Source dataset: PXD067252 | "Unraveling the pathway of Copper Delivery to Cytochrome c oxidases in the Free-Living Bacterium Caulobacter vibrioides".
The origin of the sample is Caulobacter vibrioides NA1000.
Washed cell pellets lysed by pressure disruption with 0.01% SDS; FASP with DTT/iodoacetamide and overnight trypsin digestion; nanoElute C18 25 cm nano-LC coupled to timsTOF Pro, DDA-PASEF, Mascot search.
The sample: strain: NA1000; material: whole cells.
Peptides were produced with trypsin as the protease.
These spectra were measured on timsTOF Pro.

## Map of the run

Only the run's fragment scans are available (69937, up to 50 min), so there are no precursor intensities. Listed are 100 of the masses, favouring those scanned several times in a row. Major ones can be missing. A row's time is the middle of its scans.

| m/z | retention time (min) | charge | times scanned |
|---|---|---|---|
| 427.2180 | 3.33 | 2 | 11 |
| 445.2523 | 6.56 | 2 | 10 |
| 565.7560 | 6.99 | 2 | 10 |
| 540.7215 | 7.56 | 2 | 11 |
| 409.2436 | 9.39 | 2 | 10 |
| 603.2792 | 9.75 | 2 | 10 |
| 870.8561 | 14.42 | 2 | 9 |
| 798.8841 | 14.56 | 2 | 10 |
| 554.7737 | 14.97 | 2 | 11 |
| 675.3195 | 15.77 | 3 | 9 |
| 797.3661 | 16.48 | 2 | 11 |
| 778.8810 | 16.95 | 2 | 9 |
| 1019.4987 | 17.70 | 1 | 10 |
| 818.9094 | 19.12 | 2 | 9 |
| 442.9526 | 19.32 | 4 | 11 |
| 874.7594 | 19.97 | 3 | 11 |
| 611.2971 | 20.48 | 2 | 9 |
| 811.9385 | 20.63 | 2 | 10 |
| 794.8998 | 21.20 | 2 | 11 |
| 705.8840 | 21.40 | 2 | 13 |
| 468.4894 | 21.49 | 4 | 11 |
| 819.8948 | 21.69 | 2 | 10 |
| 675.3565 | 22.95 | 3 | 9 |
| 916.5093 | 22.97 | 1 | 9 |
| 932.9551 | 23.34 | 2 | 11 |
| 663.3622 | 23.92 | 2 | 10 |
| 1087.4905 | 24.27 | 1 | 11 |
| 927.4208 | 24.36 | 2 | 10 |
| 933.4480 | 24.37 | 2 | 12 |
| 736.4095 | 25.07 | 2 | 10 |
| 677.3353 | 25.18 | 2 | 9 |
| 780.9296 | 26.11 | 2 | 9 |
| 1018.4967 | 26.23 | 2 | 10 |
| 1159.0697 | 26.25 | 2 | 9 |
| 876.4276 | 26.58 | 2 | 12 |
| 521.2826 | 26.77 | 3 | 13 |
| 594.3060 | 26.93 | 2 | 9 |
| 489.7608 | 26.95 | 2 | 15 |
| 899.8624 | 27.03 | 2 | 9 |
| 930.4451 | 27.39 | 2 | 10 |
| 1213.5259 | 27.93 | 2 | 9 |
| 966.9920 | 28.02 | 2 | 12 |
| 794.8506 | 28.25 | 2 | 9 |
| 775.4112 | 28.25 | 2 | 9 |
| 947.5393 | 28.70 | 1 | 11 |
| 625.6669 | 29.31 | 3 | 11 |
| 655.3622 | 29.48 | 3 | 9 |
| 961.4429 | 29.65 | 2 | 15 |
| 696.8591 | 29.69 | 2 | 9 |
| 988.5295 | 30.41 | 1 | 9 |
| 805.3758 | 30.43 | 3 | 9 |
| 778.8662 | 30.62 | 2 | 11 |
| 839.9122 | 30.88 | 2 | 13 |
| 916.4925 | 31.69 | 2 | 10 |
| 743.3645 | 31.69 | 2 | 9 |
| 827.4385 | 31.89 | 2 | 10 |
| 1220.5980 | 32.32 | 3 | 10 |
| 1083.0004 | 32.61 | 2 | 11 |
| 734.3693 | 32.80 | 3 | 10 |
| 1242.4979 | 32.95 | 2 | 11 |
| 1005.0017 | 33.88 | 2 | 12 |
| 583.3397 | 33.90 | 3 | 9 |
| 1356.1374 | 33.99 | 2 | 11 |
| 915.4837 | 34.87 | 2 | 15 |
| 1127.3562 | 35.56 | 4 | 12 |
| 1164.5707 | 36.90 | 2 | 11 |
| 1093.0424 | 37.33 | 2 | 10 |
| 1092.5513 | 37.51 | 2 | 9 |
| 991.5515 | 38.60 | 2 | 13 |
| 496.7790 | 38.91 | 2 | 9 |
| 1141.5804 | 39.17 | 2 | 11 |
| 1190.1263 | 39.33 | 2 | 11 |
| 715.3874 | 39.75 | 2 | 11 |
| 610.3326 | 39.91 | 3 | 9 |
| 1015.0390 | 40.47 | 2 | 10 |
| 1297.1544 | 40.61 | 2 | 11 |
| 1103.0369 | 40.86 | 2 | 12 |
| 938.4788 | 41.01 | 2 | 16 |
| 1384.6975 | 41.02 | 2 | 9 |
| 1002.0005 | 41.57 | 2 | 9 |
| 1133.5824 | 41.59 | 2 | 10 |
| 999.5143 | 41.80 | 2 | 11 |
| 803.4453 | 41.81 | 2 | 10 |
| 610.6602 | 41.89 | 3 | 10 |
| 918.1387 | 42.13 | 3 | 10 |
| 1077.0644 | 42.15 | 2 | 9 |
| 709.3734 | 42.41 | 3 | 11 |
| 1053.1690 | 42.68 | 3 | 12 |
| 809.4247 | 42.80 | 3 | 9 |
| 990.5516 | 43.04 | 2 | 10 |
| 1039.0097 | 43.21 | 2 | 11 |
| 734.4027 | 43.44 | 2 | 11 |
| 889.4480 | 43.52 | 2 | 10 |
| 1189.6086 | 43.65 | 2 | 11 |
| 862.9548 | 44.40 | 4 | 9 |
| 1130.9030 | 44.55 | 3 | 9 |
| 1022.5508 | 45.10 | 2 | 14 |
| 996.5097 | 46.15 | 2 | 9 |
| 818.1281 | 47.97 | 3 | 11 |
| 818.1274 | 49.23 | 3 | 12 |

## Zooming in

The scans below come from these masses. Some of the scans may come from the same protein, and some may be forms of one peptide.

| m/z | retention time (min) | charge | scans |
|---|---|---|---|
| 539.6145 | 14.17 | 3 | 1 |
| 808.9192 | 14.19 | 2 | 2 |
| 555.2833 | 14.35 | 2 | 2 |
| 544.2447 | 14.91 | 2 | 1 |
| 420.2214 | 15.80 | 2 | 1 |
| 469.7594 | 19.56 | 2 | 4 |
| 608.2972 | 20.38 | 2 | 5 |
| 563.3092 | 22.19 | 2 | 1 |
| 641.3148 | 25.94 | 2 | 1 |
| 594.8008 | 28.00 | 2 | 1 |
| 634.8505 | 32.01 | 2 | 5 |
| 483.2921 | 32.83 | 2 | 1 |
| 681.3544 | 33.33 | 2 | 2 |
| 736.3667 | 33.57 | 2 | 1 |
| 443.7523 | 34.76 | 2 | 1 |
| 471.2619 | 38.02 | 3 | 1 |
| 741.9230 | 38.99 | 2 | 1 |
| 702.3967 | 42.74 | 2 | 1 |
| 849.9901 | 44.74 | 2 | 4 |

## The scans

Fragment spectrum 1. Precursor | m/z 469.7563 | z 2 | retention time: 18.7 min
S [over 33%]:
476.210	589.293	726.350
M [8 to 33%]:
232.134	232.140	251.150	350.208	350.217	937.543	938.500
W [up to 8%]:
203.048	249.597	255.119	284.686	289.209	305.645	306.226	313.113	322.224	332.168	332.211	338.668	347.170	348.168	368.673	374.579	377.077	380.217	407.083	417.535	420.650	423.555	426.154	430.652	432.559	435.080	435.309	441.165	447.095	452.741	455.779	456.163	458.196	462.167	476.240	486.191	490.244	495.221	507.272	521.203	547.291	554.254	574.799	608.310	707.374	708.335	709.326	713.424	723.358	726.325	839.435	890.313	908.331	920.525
Peptide call: VIHIEDGR
ID confidence: high, 99%
Source protein: ABC transporter ATP-binding protein (CCNA_02173, A0A0H3C9Q6)
Ion assignments:
232.140 y2
347.170 y3
476.210 y4
589.293 y5
726.350 y6
839.435 y7
350.217 b3
707.374 b6
458.196 y4-H2O
708.335 y6-H2O
709.326 y6-NH3
332.211 b3-H2O
322.224 a3
938.500 precursor
251.150 internal IH
495.221 internal HIED

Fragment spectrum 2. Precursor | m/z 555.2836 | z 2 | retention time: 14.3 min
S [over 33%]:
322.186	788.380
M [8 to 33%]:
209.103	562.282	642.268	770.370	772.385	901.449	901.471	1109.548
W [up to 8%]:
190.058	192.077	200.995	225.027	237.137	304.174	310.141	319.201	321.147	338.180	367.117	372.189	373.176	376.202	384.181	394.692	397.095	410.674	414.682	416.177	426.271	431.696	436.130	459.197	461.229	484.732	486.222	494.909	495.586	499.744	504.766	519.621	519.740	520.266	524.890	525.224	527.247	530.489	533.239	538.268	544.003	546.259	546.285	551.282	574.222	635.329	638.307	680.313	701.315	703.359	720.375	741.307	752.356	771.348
Peptide call: AHIPETAQDK
ID confidence: high, 99%
Source protein: histidine kinase (CCNA_03272, A0A0H3CB79)
Ion assignments:
461.229 y4
562.282 y5
788.380 y7
394.692 y7++
901.471 y8
209.103 b2
322.186 b3
720.375 b7
372.189 y3-H2O
373.176 y3-NH3
770.370 y7-H2O
771.348 y7-NH3
304.174 b3-H2O
546.285 precursor-H2O++
416.177 internal TAQD
527.247 internal PETAQ
642.268 internal PETAQD

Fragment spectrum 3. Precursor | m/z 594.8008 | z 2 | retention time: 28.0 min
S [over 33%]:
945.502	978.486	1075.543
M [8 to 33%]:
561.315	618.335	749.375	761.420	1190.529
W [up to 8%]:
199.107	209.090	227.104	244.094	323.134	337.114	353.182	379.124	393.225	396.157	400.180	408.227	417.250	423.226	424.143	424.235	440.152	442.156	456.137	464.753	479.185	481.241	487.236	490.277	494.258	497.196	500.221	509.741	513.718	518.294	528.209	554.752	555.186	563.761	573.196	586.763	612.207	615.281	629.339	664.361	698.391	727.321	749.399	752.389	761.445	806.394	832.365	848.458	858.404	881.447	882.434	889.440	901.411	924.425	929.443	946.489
Peptide call: NEPSPAVAFEK
ID confidence: high, 99%
Source protein: histidine kinase (CCNA_03272, A0A0H3CB79)
Ion assignments:
423.226 y3
494.258 y4
664.361 y6
761.420 y7
848.458 y8
945.502 y9
244.094 b2
323.134 b3-H2O
Probable second peptide in the scan: LPPESFTAAGAK (2+, m/z 594.82): y6 518.294, y8 752.389, y10 978.486, y11 1075.543

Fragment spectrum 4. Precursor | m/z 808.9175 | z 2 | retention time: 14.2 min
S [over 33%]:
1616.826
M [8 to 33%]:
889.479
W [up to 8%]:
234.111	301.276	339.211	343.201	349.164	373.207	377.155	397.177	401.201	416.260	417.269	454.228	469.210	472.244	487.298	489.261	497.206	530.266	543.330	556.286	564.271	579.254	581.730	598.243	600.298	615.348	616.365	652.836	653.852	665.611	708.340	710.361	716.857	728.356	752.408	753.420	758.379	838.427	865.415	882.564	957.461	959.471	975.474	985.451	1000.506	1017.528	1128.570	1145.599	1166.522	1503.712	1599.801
Peptide call: LAESAQQHHQAQLR
ID confidence: high, 99%
Source protein: histidine kinase (CCNA_03272, A0A0H3CB79)
Ion assignments:
416.260 y3
487.298 y4
615.348 y5
752.408 y6
889.479 y7
1017.528 y8
1145.599 y9
716.857 y12++
1503.712 y13
401.201 b4
472.244 b5
600.298 b6
728.356 b7
865.415 b8
1000.506 y8-NH3
1128.570 y9-NH3
708.340 y12-NH3++
454.228 b5-H2O
710.361 b7-H2O
985.451 b9-NH3
373.207 a4
1616.826 precursor

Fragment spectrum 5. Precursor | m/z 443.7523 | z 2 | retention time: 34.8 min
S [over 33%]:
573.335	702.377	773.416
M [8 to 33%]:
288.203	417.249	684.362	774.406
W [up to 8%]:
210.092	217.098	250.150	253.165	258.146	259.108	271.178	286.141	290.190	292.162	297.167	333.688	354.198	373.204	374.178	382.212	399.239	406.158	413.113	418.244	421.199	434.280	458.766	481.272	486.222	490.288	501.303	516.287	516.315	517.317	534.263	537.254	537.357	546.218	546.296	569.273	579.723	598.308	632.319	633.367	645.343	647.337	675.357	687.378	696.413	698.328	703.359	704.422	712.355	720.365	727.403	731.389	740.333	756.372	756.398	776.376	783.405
Peptide call: IAEGVELR
ID confidence: fairly high, 90%
Other possibilities: LAEGVELR [very low, 10%]
I/L variants: identical fragment masses.
Source protein: histidine kinase (CCNA_03272, A0A0H3CB79)
Ion assignments (first sequence):
288.203 y2
417.249 y3
516.315 y4
573.335 y5
702.377 y6
773.416 y7
271.178 y2-NH3
399.239 y3-H2O
250.150 y4-NH3++
684.362 y6-H2O
756.398 y7-NH3
286.141 internal EGV

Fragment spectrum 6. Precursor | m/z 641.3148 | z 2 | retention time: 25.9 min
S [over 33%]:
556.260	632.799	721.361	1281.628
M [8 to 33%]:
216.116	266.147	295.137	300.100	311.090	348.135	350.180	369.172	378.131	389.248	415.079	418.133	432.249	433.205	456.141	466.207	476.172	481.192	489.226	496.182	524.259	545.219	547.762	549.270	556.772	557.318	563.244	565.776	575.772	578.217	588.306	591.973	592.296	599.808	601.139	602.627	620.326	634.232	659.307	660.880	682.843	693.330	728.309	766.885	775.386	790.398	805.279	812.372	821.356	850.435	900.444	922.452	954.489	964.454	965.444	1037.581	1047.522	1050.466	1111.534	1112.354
Peptide call: AVFDQTAM[+15.9949]GVAR
ID confidence: fairly high, 90%
Source protein: histidine kinase (CCNA_03272, A0A0H3CB79)
Ion assignments:
620.326 y6
721.361 y7
964.454 y9
1111.534 y10
556.260 y10++
433.205 b4
1047.522 y10-CH4SO
632.799 precursor-NH3++
1281.628 precursor

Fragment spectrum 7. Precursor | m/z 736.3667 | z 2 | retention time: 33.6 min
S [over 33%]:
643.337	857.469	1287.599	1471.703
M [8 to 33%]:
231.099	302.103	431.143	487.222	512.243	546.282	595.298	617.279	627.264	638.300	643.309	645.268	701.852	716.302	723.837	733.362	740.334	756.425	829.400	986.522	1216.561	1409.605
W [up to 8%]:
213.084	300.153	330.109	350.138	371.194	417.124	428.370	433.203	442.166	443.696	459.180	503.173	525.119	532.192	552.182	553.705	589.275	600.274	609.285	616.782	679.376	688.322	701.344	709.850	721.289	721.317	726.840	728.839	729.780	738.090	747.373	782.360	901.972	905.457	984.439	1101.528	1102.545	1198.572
Peptide call: AIAN[+0.9840]DETLPLEER
ID confidence: high, 99%
Source protein: Small ribosomal subunit protein uS14 (rpsN, Q9A8U0)
Ion assignments:
433.203 y3
546.282 y4
643.337 y5
756.425 y6
857.469 y7
986.522 y8
1101.528 y9
1216.561 y10
1287.599 y11
371.194 b4
716.302 b7
829.400 b8
1198.572 y10-H2O
600.274 y10-NH3++
300.153 internal IAN[+0.9840]

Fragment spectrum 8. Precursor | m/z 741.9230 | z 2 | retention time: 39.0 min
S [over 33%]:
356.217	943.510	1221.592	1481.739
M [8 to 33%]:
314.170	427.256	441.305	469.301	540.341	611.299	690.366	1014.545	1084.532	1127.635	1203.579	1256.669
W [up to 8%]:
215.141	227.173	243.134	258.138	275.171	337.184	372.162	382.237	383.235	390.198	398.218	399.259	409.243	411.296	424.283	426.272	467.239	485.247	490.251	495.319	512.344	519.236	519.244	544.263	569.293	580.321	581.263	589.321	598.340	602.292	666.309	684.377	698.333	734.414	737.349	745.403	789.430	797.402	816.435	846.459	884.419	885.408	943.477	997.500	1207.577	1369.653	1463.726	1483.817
Peptide call: LIELAPGVTVDEVK
ID confidence: high, 99%
Source protein: Succinyl-CoA:3-ketoacid-coenzyme A transferase subunit B (CCNA_00207, A0A0H3C682)
Ion assignments:
490.251 y4
589.321 y5
690.366 y6
789.430 y7
846.459 y8
943.510 y9
1014.545 y10
1127.635 y11
1256.669 y12
227.173 b2
356.217 b3
469.301 b4
540.341 b5
441.305 a4
512.344 a5
215.141 internal IE-CO
243.134 internal IE
314.170 internal ELA
427.256 internal IELA
569.293 internal PGVTVD
Probable second peptide in the scan: LFHSLFAFEDQK (2+, m/z 741.37): y2 275.171, y3 390.198, b3 398.218, b4 485.247, y4 519.244, y5 666.309, y6 737.349, b6 745.403, b7 816.435, y7 884.419, y8 997.500, y9 1084.532, b10 1207.577, y10 1221.592

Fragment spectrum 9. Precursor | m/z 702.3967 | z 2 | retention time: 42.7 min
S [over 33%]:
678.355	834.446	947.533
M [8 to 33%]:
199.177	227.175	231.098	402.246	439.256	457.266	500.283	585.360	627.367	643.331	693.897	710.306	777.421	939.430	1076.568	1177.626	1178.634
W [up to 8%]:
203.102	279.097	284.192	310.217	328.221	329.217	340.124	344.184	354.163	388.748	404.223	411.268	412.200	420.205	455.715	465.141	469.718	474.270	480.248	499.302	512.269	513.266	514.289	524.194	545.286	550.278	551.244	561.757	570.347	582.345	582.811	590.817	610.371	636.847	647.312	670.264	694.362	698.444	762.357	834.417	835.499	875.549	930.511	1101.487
Peptide call: LITELGVFEINR
ID confidence: high, 99%
Source protein: Succinyl-CoA:3-ketoacid-coenzyme A transferase subunit B (CCNA_00207, A0A0H3C682)
Ion assignments:
402.246 y3
678.355 y5
777.421 y6
834.446 y7
947.533 y8
474.270 y8++
1076.568 y9
1177.626 y10
227.175 b2
328.221 b3
457.266 b4
570.347 b5
627.367 b6
930.511 y8-NH3
636.847 y11-H2O++
310.217 b3-H2O
439.256 b4-H2O
199.177 a2
693.897 precursor-NH3++
203.102 internal TE-CO
231.098 internal TE
344.184 internal ITE
1178.634 y10 M+1

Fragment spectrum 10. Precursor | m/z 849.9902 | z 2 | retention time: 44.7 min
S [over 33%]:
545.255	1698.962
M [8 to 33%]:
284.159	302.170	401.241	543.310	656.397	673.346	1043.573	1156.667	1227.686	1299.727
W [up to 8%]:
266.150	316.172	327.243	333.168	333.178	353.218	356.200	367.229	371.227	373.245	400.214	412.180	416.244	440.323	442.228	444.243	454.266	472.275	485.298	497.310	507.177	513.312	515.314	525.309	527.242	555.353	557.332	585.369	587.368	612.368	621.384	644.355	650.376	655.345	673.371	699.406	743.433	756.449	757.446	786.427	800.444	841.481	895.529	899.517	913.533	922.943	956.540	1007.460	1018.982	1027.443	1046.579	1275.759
Peptide call: STLVAALSGLLKPDEGK
ID confidence: high, 99%
Source protein: ABC transporter ATP-binding protein (CCNA_02173, A0A0H3C9Q6)
Ion assignments:
333.178 y3
545.255 y5
673.346 y6
786.427 y7
899.517 y8
956.540 y9
1043.573 y10
1156.667 y11
1227.686 y12
699.406 y14++
302.170 b3
401.241 b4
472.275 b5
543.310 b6
656.397 b7
743.433 b8
800.444 b9
913.533 b10
527.242 y5-H2O
655.345 y6-H2O
284.159 b3-H2O
454.266 b5-H2O
525.309 b6-H2O
895.529 b10-H2O
373.245 a4
515.314 a6
841.481 precursor-NH3++
1698.962 precursor
371.227 internal LSGL

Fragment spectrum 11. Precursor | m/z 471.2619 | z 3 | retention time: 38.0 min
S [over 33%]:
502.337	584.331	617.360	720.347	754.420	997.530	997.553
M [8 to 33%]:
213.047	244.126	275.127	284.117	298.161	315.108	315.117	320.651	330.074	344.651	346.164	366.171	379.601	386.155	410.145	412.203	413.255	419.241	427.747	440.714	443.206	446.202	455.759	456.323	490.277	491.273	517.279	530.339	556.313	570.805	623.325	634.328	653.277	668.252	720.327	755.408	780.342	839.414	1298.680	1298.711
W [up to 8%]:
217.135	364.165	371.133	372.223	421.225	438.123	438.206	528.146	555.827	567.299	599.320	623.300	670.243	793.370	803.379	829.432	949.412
Peptide call: LMGLSGVHDILTR
ID confidence: high, 99%
Source protein: histidine kinase (CCNA_03272, A0A0H3CB79)
Ion assignments:
502.337 y4
617.360 y5
754.420 y6
455.759 y8++
997.553 y9
555.827 y10++
584.331 y11++
1298.680 y12
372.223 y3-NH3
490.277 y9-H2O++
217.135 a2

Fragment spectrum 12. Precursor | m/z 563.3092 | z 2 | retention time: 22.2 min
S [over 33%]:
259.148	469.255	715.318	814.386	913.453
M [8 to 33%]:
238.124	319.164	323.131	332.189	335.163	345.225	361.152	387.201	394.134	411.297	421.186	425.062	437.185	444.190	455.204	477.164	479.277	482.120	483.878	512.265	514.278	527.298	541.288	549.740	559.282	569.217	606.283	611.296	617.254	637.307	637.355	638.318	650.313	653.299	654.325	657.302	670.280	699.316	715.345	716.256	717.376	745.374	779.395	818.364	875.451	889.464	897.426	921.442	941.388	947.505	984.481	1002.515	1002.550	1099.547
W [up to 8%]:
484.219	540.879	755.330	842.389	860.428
Peptide call: VIVVMDHANK
ID confidence: high, 99%
Source protein: a variant or close relative of Succinyl-CoA:3-ketoacid-coenzyme A transferase subunit B (CCNA_00207, A0A0H3C682)
Ion assignments:
332.189 y3
469.255 y4
715.318 y6
814.386 y7
913.453 y8
411.297 b4

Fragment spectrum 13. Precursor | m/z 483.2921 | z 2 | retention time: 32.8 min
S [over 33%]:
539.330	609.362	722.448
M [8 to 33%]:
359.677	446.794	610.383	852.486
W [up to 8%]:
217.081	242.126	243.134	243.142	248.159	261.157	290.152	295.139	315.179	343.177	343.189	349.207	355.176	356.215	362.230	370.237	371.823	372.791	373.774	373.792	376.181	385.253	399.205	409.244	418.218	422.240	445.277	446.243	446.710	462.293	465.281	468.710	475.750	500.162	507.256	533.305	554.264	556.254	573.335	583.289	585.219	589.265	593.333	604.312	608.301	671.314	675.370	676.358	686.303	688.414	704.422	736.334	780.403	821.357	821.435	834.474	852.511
Peptide call: IEIAGPPIR
ID confidence: high, 98%
Source protein: histidine kinase (CCNA_03272, A0A0H3CB79)
Ion assignments:
385.253 y3
539.330 y5
362.230 y7++
852.486 y8
243.134 b2
356.215 b3
465.281 y4-NH3
593.333 y6-NH3
834.474 y8-H2O
409.244 b4-H2O

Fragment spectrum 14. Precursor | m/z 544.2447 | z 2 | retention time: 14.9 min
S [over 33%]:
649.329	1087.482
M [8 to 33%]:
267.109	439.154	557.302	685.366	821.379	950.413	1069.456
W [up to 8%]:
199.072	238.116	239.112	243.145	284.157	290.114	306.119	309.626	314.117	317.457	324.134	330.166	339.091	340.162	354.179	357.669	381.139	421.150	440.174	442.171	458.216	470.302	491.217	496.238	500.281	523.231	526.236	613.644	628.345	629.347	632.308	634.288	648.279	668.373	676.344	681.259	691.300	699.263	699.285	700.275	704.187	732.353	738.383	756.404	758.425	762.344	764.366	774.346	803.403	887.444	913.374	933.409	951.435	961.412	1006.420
Peptide call: HEGDPYVDR
ID confidence: high, 99%
Source protein: histidine kinase (CCNA_03272, A0A0H3CB79)
Ion assignments:
649.329 y5
764.366 y6
821.379 y7
950.413 y8
267.109 b2
324.134 b3
439.154 b4
699.263 b6
913.374 b8
632.308 y5-NH3
933.409 y8-NH3
306.119 b3-H2O
421.150 b4-H2O
681.259 b6-H2O
239.112 a2
1087.482 precursor
Probable second peptide in the scan: EAMAGAGPAQGK (2+, m/z 544.26): y5 500.281, y6 557.302, y7 628.345, y8 685.366, y9 756.404, y10 887.444

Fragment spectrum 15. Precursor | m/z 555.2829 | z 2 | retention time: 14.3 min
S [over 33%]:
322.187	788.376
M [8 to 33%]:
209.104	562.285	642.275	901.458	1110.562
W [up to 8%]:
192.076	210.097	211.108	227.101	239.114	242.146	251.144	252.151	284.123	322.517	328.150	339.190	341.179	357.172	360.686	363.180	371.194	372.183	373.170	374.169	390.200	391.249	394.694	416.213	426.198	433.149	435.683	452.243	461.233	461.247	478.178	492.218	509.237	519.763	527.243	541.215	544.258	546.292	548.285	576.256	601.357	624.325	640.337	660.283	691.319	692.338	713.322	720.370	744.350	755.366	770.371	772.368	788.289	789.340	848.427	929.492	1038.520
The same precursor as scan 2 and at about the same time. Recurring here: that scan's b2, b3, b7, y4, y5, y7, y7++ and y8.
Peptide call: AHIPETAQDK
ID confidence: high, 99%
Source protein: histidine kinase (CCNA_03272, A0A0H3CB79)
Ion assignments:
390.200 y3
461.233 y4
562.285 y5
691.319 y6
788.376 y7
394.694 y7++
901.458 y8
1038.520 y9
519.763 y9++
209.104 b2
322.187 b3
548.285 b5
720.370 b7
360.686 b7++
848.427 b8
372.183 y3-H2O
373.170 y3-NH3
770.371 y7-H2O
227.101 internal PE
328.150 internal PET
527.243 internal PETAQ
642.275 internal PETAQD

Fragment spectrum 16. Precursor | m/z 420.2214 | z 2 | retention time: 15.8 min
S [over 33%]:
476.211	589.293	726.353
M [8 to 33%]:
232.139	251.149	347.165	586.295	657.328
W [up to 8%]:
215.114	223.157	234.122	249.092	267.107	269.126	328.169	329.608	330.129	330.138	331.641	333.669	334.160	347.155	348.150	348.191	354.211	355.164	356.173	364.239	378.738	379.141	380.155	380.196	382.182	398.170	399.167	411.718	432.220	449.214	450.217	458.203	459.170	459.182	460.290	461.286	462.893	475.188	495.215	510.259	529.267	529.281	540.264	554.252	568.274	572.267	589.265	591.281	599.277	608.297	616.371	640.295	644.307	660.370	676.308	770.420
Compared with scan 1, the neutral mass is about 99.07 Da lighter. The peaks in common include that scan's y2, y3, y4, y5 and y6. Shifted by that mass: that scan's b3 to 251.149 (b2 here), b6 to 608.297 (b5 here).
Peptide call: IHIEDGR
ID confidence: high, 99%
Source protein: ABC transporter ATP-binding protein (CCNA_02173, A0A0H3C9Q6)
Ion assignments:
232.139 y2
347.165 y3
476.211 y4
589.293 y5
726.353 y6
251.149 b2
364.239 b3
608.297 b5
215.114 y2-NH3
330.138 y3-NH3
458.203 y4-H2O
459.182 y4-NH3
572.267 y5-NH3
355.164 y6-NH3++
223.157 a2
495.215 internal HIED

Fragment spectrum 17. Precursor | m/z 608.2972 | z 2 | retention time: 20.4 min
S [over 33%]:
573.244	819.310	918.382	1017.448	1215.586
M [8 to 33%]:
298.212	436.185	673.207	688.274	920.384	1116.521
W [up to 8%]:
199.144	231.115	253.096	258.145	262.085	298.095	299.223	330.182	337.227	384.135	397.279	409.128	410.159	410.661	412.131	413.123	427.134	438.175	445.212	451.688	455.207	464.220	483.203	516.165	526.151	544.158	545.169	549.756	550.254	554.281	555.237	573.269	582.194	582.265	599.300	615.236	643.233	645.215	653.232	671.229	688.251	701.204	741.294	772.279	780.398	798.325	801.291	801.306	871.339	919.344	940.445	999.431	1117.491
Peptide call: VVVVMDHC[+57.0215]EK
ID confidence: high, 99%
Source protein: Succinyl-CoA:3-ketoacid-coenzyme A transferase subunit B (CCNA_00207, A0A0H3C682)
Ion assignments:
436.185 y3
573.244 y4
688.274 y5
819.310 y6
410.159 y6++
918.382 y7
1017.448 y8
1116.521 y9
199.144 b2
298.212 b3
397.279 b4
780.398 b7
940.445 b8
258.145 y2-H2O
555.237 y4-H2O
801.306 y6-H2O
999.431 y8-H2O
549.756 y9-H2O++
550.254 y9-NH3++
599.300 precursor-H2O++
1215.586 precursor
231.115 internal VM
298.095 internal HC[+57.0215]
330.182 internal VVM
384.135 internal MDH
413.123 internal DHC[+57.0215]
445.212 internal VVMD
483.203 internal VMDH

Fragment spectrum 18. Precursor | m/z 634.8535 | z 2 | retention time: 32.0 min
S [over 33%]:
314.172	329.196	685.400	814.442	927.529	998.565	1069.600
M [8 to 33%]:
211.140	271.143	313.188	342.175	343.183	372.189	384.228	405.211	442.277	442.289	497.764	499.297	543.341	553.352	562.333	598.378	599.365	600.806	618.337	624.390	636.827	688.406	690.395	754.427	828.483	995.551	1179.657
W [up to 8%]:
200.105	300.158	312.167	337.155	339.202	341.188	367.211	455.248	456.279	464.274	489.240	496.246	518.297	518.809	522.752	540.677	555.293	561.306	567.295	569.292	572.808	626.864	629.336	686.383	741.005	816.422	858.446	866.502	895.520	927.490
Peptide call: AQAALESVGLGPR
ID confidence: high, 99%
Source protein: ABC transporter ATP-binding protein (CCNA_02173, A0A0H3C9Q6)
Ion assignments:
329.196 y3
442.277 y4
499.297 y5
598.378 y6
685.400 y7
814.442 y8
927.529 y9
464.274 y9++
998.565 y10
1069.600 y11
200.105 b2
271.143 b3
342.175 b4
312.167 y3-NH3
1179.657 y12-H2O
314.172 internal ALE
384.228 internal QAAL

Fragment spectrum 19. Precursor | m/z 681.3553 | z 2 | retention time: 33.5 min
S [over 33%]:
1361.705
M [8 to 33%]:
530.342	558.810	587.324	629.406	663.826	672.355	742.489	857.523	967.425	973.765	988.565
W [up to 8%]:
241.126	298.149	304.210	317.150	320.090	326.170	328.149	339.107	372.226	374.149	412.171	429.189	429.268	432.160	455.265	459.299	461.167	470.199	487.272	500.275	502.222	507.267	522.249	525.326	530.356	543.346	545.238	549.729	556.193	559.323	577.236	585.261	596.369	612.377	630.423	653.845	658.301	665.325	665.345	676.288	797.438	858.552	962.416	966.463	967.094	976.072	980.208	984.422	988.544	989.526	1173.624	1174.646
Peptide call: GMGGAMDLVAGVKR
ID confidence: high, 99%
Source protein: Succinyl-CoA:3-ketoacid-coenzyme A transferase subunit B (CCNA_00207, A0A0H3C682)
Ion assignments:
459.299 y4
530.342 y5
629.406 y6
742.489 y7
857.523 y8
429.268 y8++
988.565 y9
558.810 y11++
1173.624 y12
587.324 y12++
374.149 b5
612.377 y6-NH3
672.355 precursor-H2O++
1361.705 precursor

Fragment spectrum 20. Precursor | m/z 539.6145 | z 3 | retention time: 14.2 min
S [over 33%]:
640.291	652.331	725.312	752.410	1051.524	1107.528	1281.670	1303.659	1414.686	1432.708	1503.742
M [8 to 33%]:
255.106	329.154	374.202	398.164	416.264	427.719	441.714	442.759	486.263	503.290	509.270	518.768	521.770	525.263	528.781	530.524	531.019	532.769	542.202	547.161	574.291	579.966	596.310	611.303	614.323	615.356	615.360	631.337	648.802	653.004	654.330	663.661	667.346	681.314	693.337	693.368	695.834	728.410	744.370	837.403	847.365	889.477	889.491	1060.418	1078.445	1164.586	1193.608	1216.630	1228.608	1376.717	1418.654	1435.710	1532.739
Same neutral mass as scan 4, in a different charge state and at about the same time. Recurring here: that scan's y3, y5, y6, y7 and y13.
Peptide call: LAESAQQHHQAQLR
ID confidence: high, 99%
Source protein: histidine kinase (CCNA_03272, A0A0H3CB79)
Ion assignments:
416.264 y3
615.356 y5
752.410 y6
889.477 y7
509.270 y8++
1216.630 y10
1303.659 y11
652.331 y11++
1432.708 y12
1503.742 y13
1414.686 y12-H2O

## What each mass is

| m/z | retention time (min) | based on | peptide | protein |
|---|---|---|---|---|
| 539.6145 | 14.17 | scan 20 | LAESAQQHHQAQLR | histidine kinase (A0A0H3CB79) |
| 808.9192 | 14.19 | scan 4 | LAESAQQHHQAQLR | histidine kinase (A0A0H3CB79) |
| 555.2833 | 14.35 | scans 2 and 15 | AHIPETAQDK | histidine kinase (A0A0H3CB79) |
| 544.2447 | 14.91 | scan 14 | HEGDPYVDR | histidine kinase (A0A0H3CB79) |
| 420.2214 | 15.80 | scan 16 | IHIEDGR | ABC transporter ATP-binding protein (A0A0H3C9Q6) |
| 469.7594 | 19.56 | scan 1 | VIHIEDGR | ABC transporter ATP-binding protein (A0A0H3C9Q6) |
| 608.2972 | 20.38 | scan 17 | VVVVMDHC[+57.0215]EK | Succinyl-CoA:3-ketoacid-coenzyme A transferase subunit B (A0A0H3C682) |
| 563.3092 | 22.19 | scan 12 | VIVVMDHANK | a variant or close relative of Succinyl-CoA:3-ketoacid-coenzyme A transferase subunit B (A0A0H3C682) |
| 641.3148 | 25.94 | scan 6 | AVFDQTAM[+15.9949]GVAR | histidine kinase (A0A0H3CB79) |
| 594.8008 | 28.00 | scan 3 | NEPSPAVAFEK | histidine kinase (A0A0H3CB79) |
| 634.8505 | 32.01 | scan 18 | AQAALESVGLGPR | ABC transporter ATP-binding protein (A0A0H3C9Q6) |
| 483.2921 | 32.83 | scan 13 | IEIAGPPIR | histidine kinase (A0A0H3CB79) |
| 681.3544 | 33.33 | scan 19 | GMGGAMDLVAGVKR | Succinyl-CoA:3-ketoacid-coenzyme A transferase subunit B (A0A0H3C682) |
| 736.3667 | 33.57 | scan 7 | AIAN[+0.9840]DETLPLEER | rpsN |
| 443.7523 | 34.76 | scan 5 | IAEGVELR | histidine kinase (A0A0H3CB79) |
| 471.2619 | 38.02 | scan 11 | LMGLSGVHDILTR | histidine kinase (A0A0H3CB79) |
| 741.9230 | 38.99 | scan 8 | LIELAPGVTVDEVK | Succinyl-CoA:3-ketoacid-coenzyme A transferase subunit B (A0A0H3C682) |
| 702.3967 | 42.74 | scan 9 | LITELGVFEINR | Succinyl-CoA:3-ketoacid-coenzyme A transferase subunit B (A0A0H3C682) |
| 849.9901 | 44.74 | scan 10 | STLVAALSGLLKPDEGK | ABC transporter ATP-binding protein (A0A0H3C9Q6) |

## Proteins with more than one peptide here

- Scans 1, 10, 16 and 18: 4 peptides of ABC transporter ATP-binding protein (CCNA_02173, A0A0H3C9Q6). These scans cover residues 57-73, 135-147 and 224-231 of its 249 residues.
- Scans 2, 3, 4, 5, 6, 11, 13, 14, 15 and 20: 8 peptides of histidine kinase (CCNA_03272, A0A0H3CB79). These scans cover residues 82-98, 148-159, 261-274, 301-311, 316-328, 354-362 and 460-469 of its 473 residues.
- Scans 8, 9, 12, 17 and 19: 5 peptides of Succinyl-CoA:3-ketoacid-coenzyme A transferase subunit B (CCNA_00207, A0A0H3C682) or of its close relatives.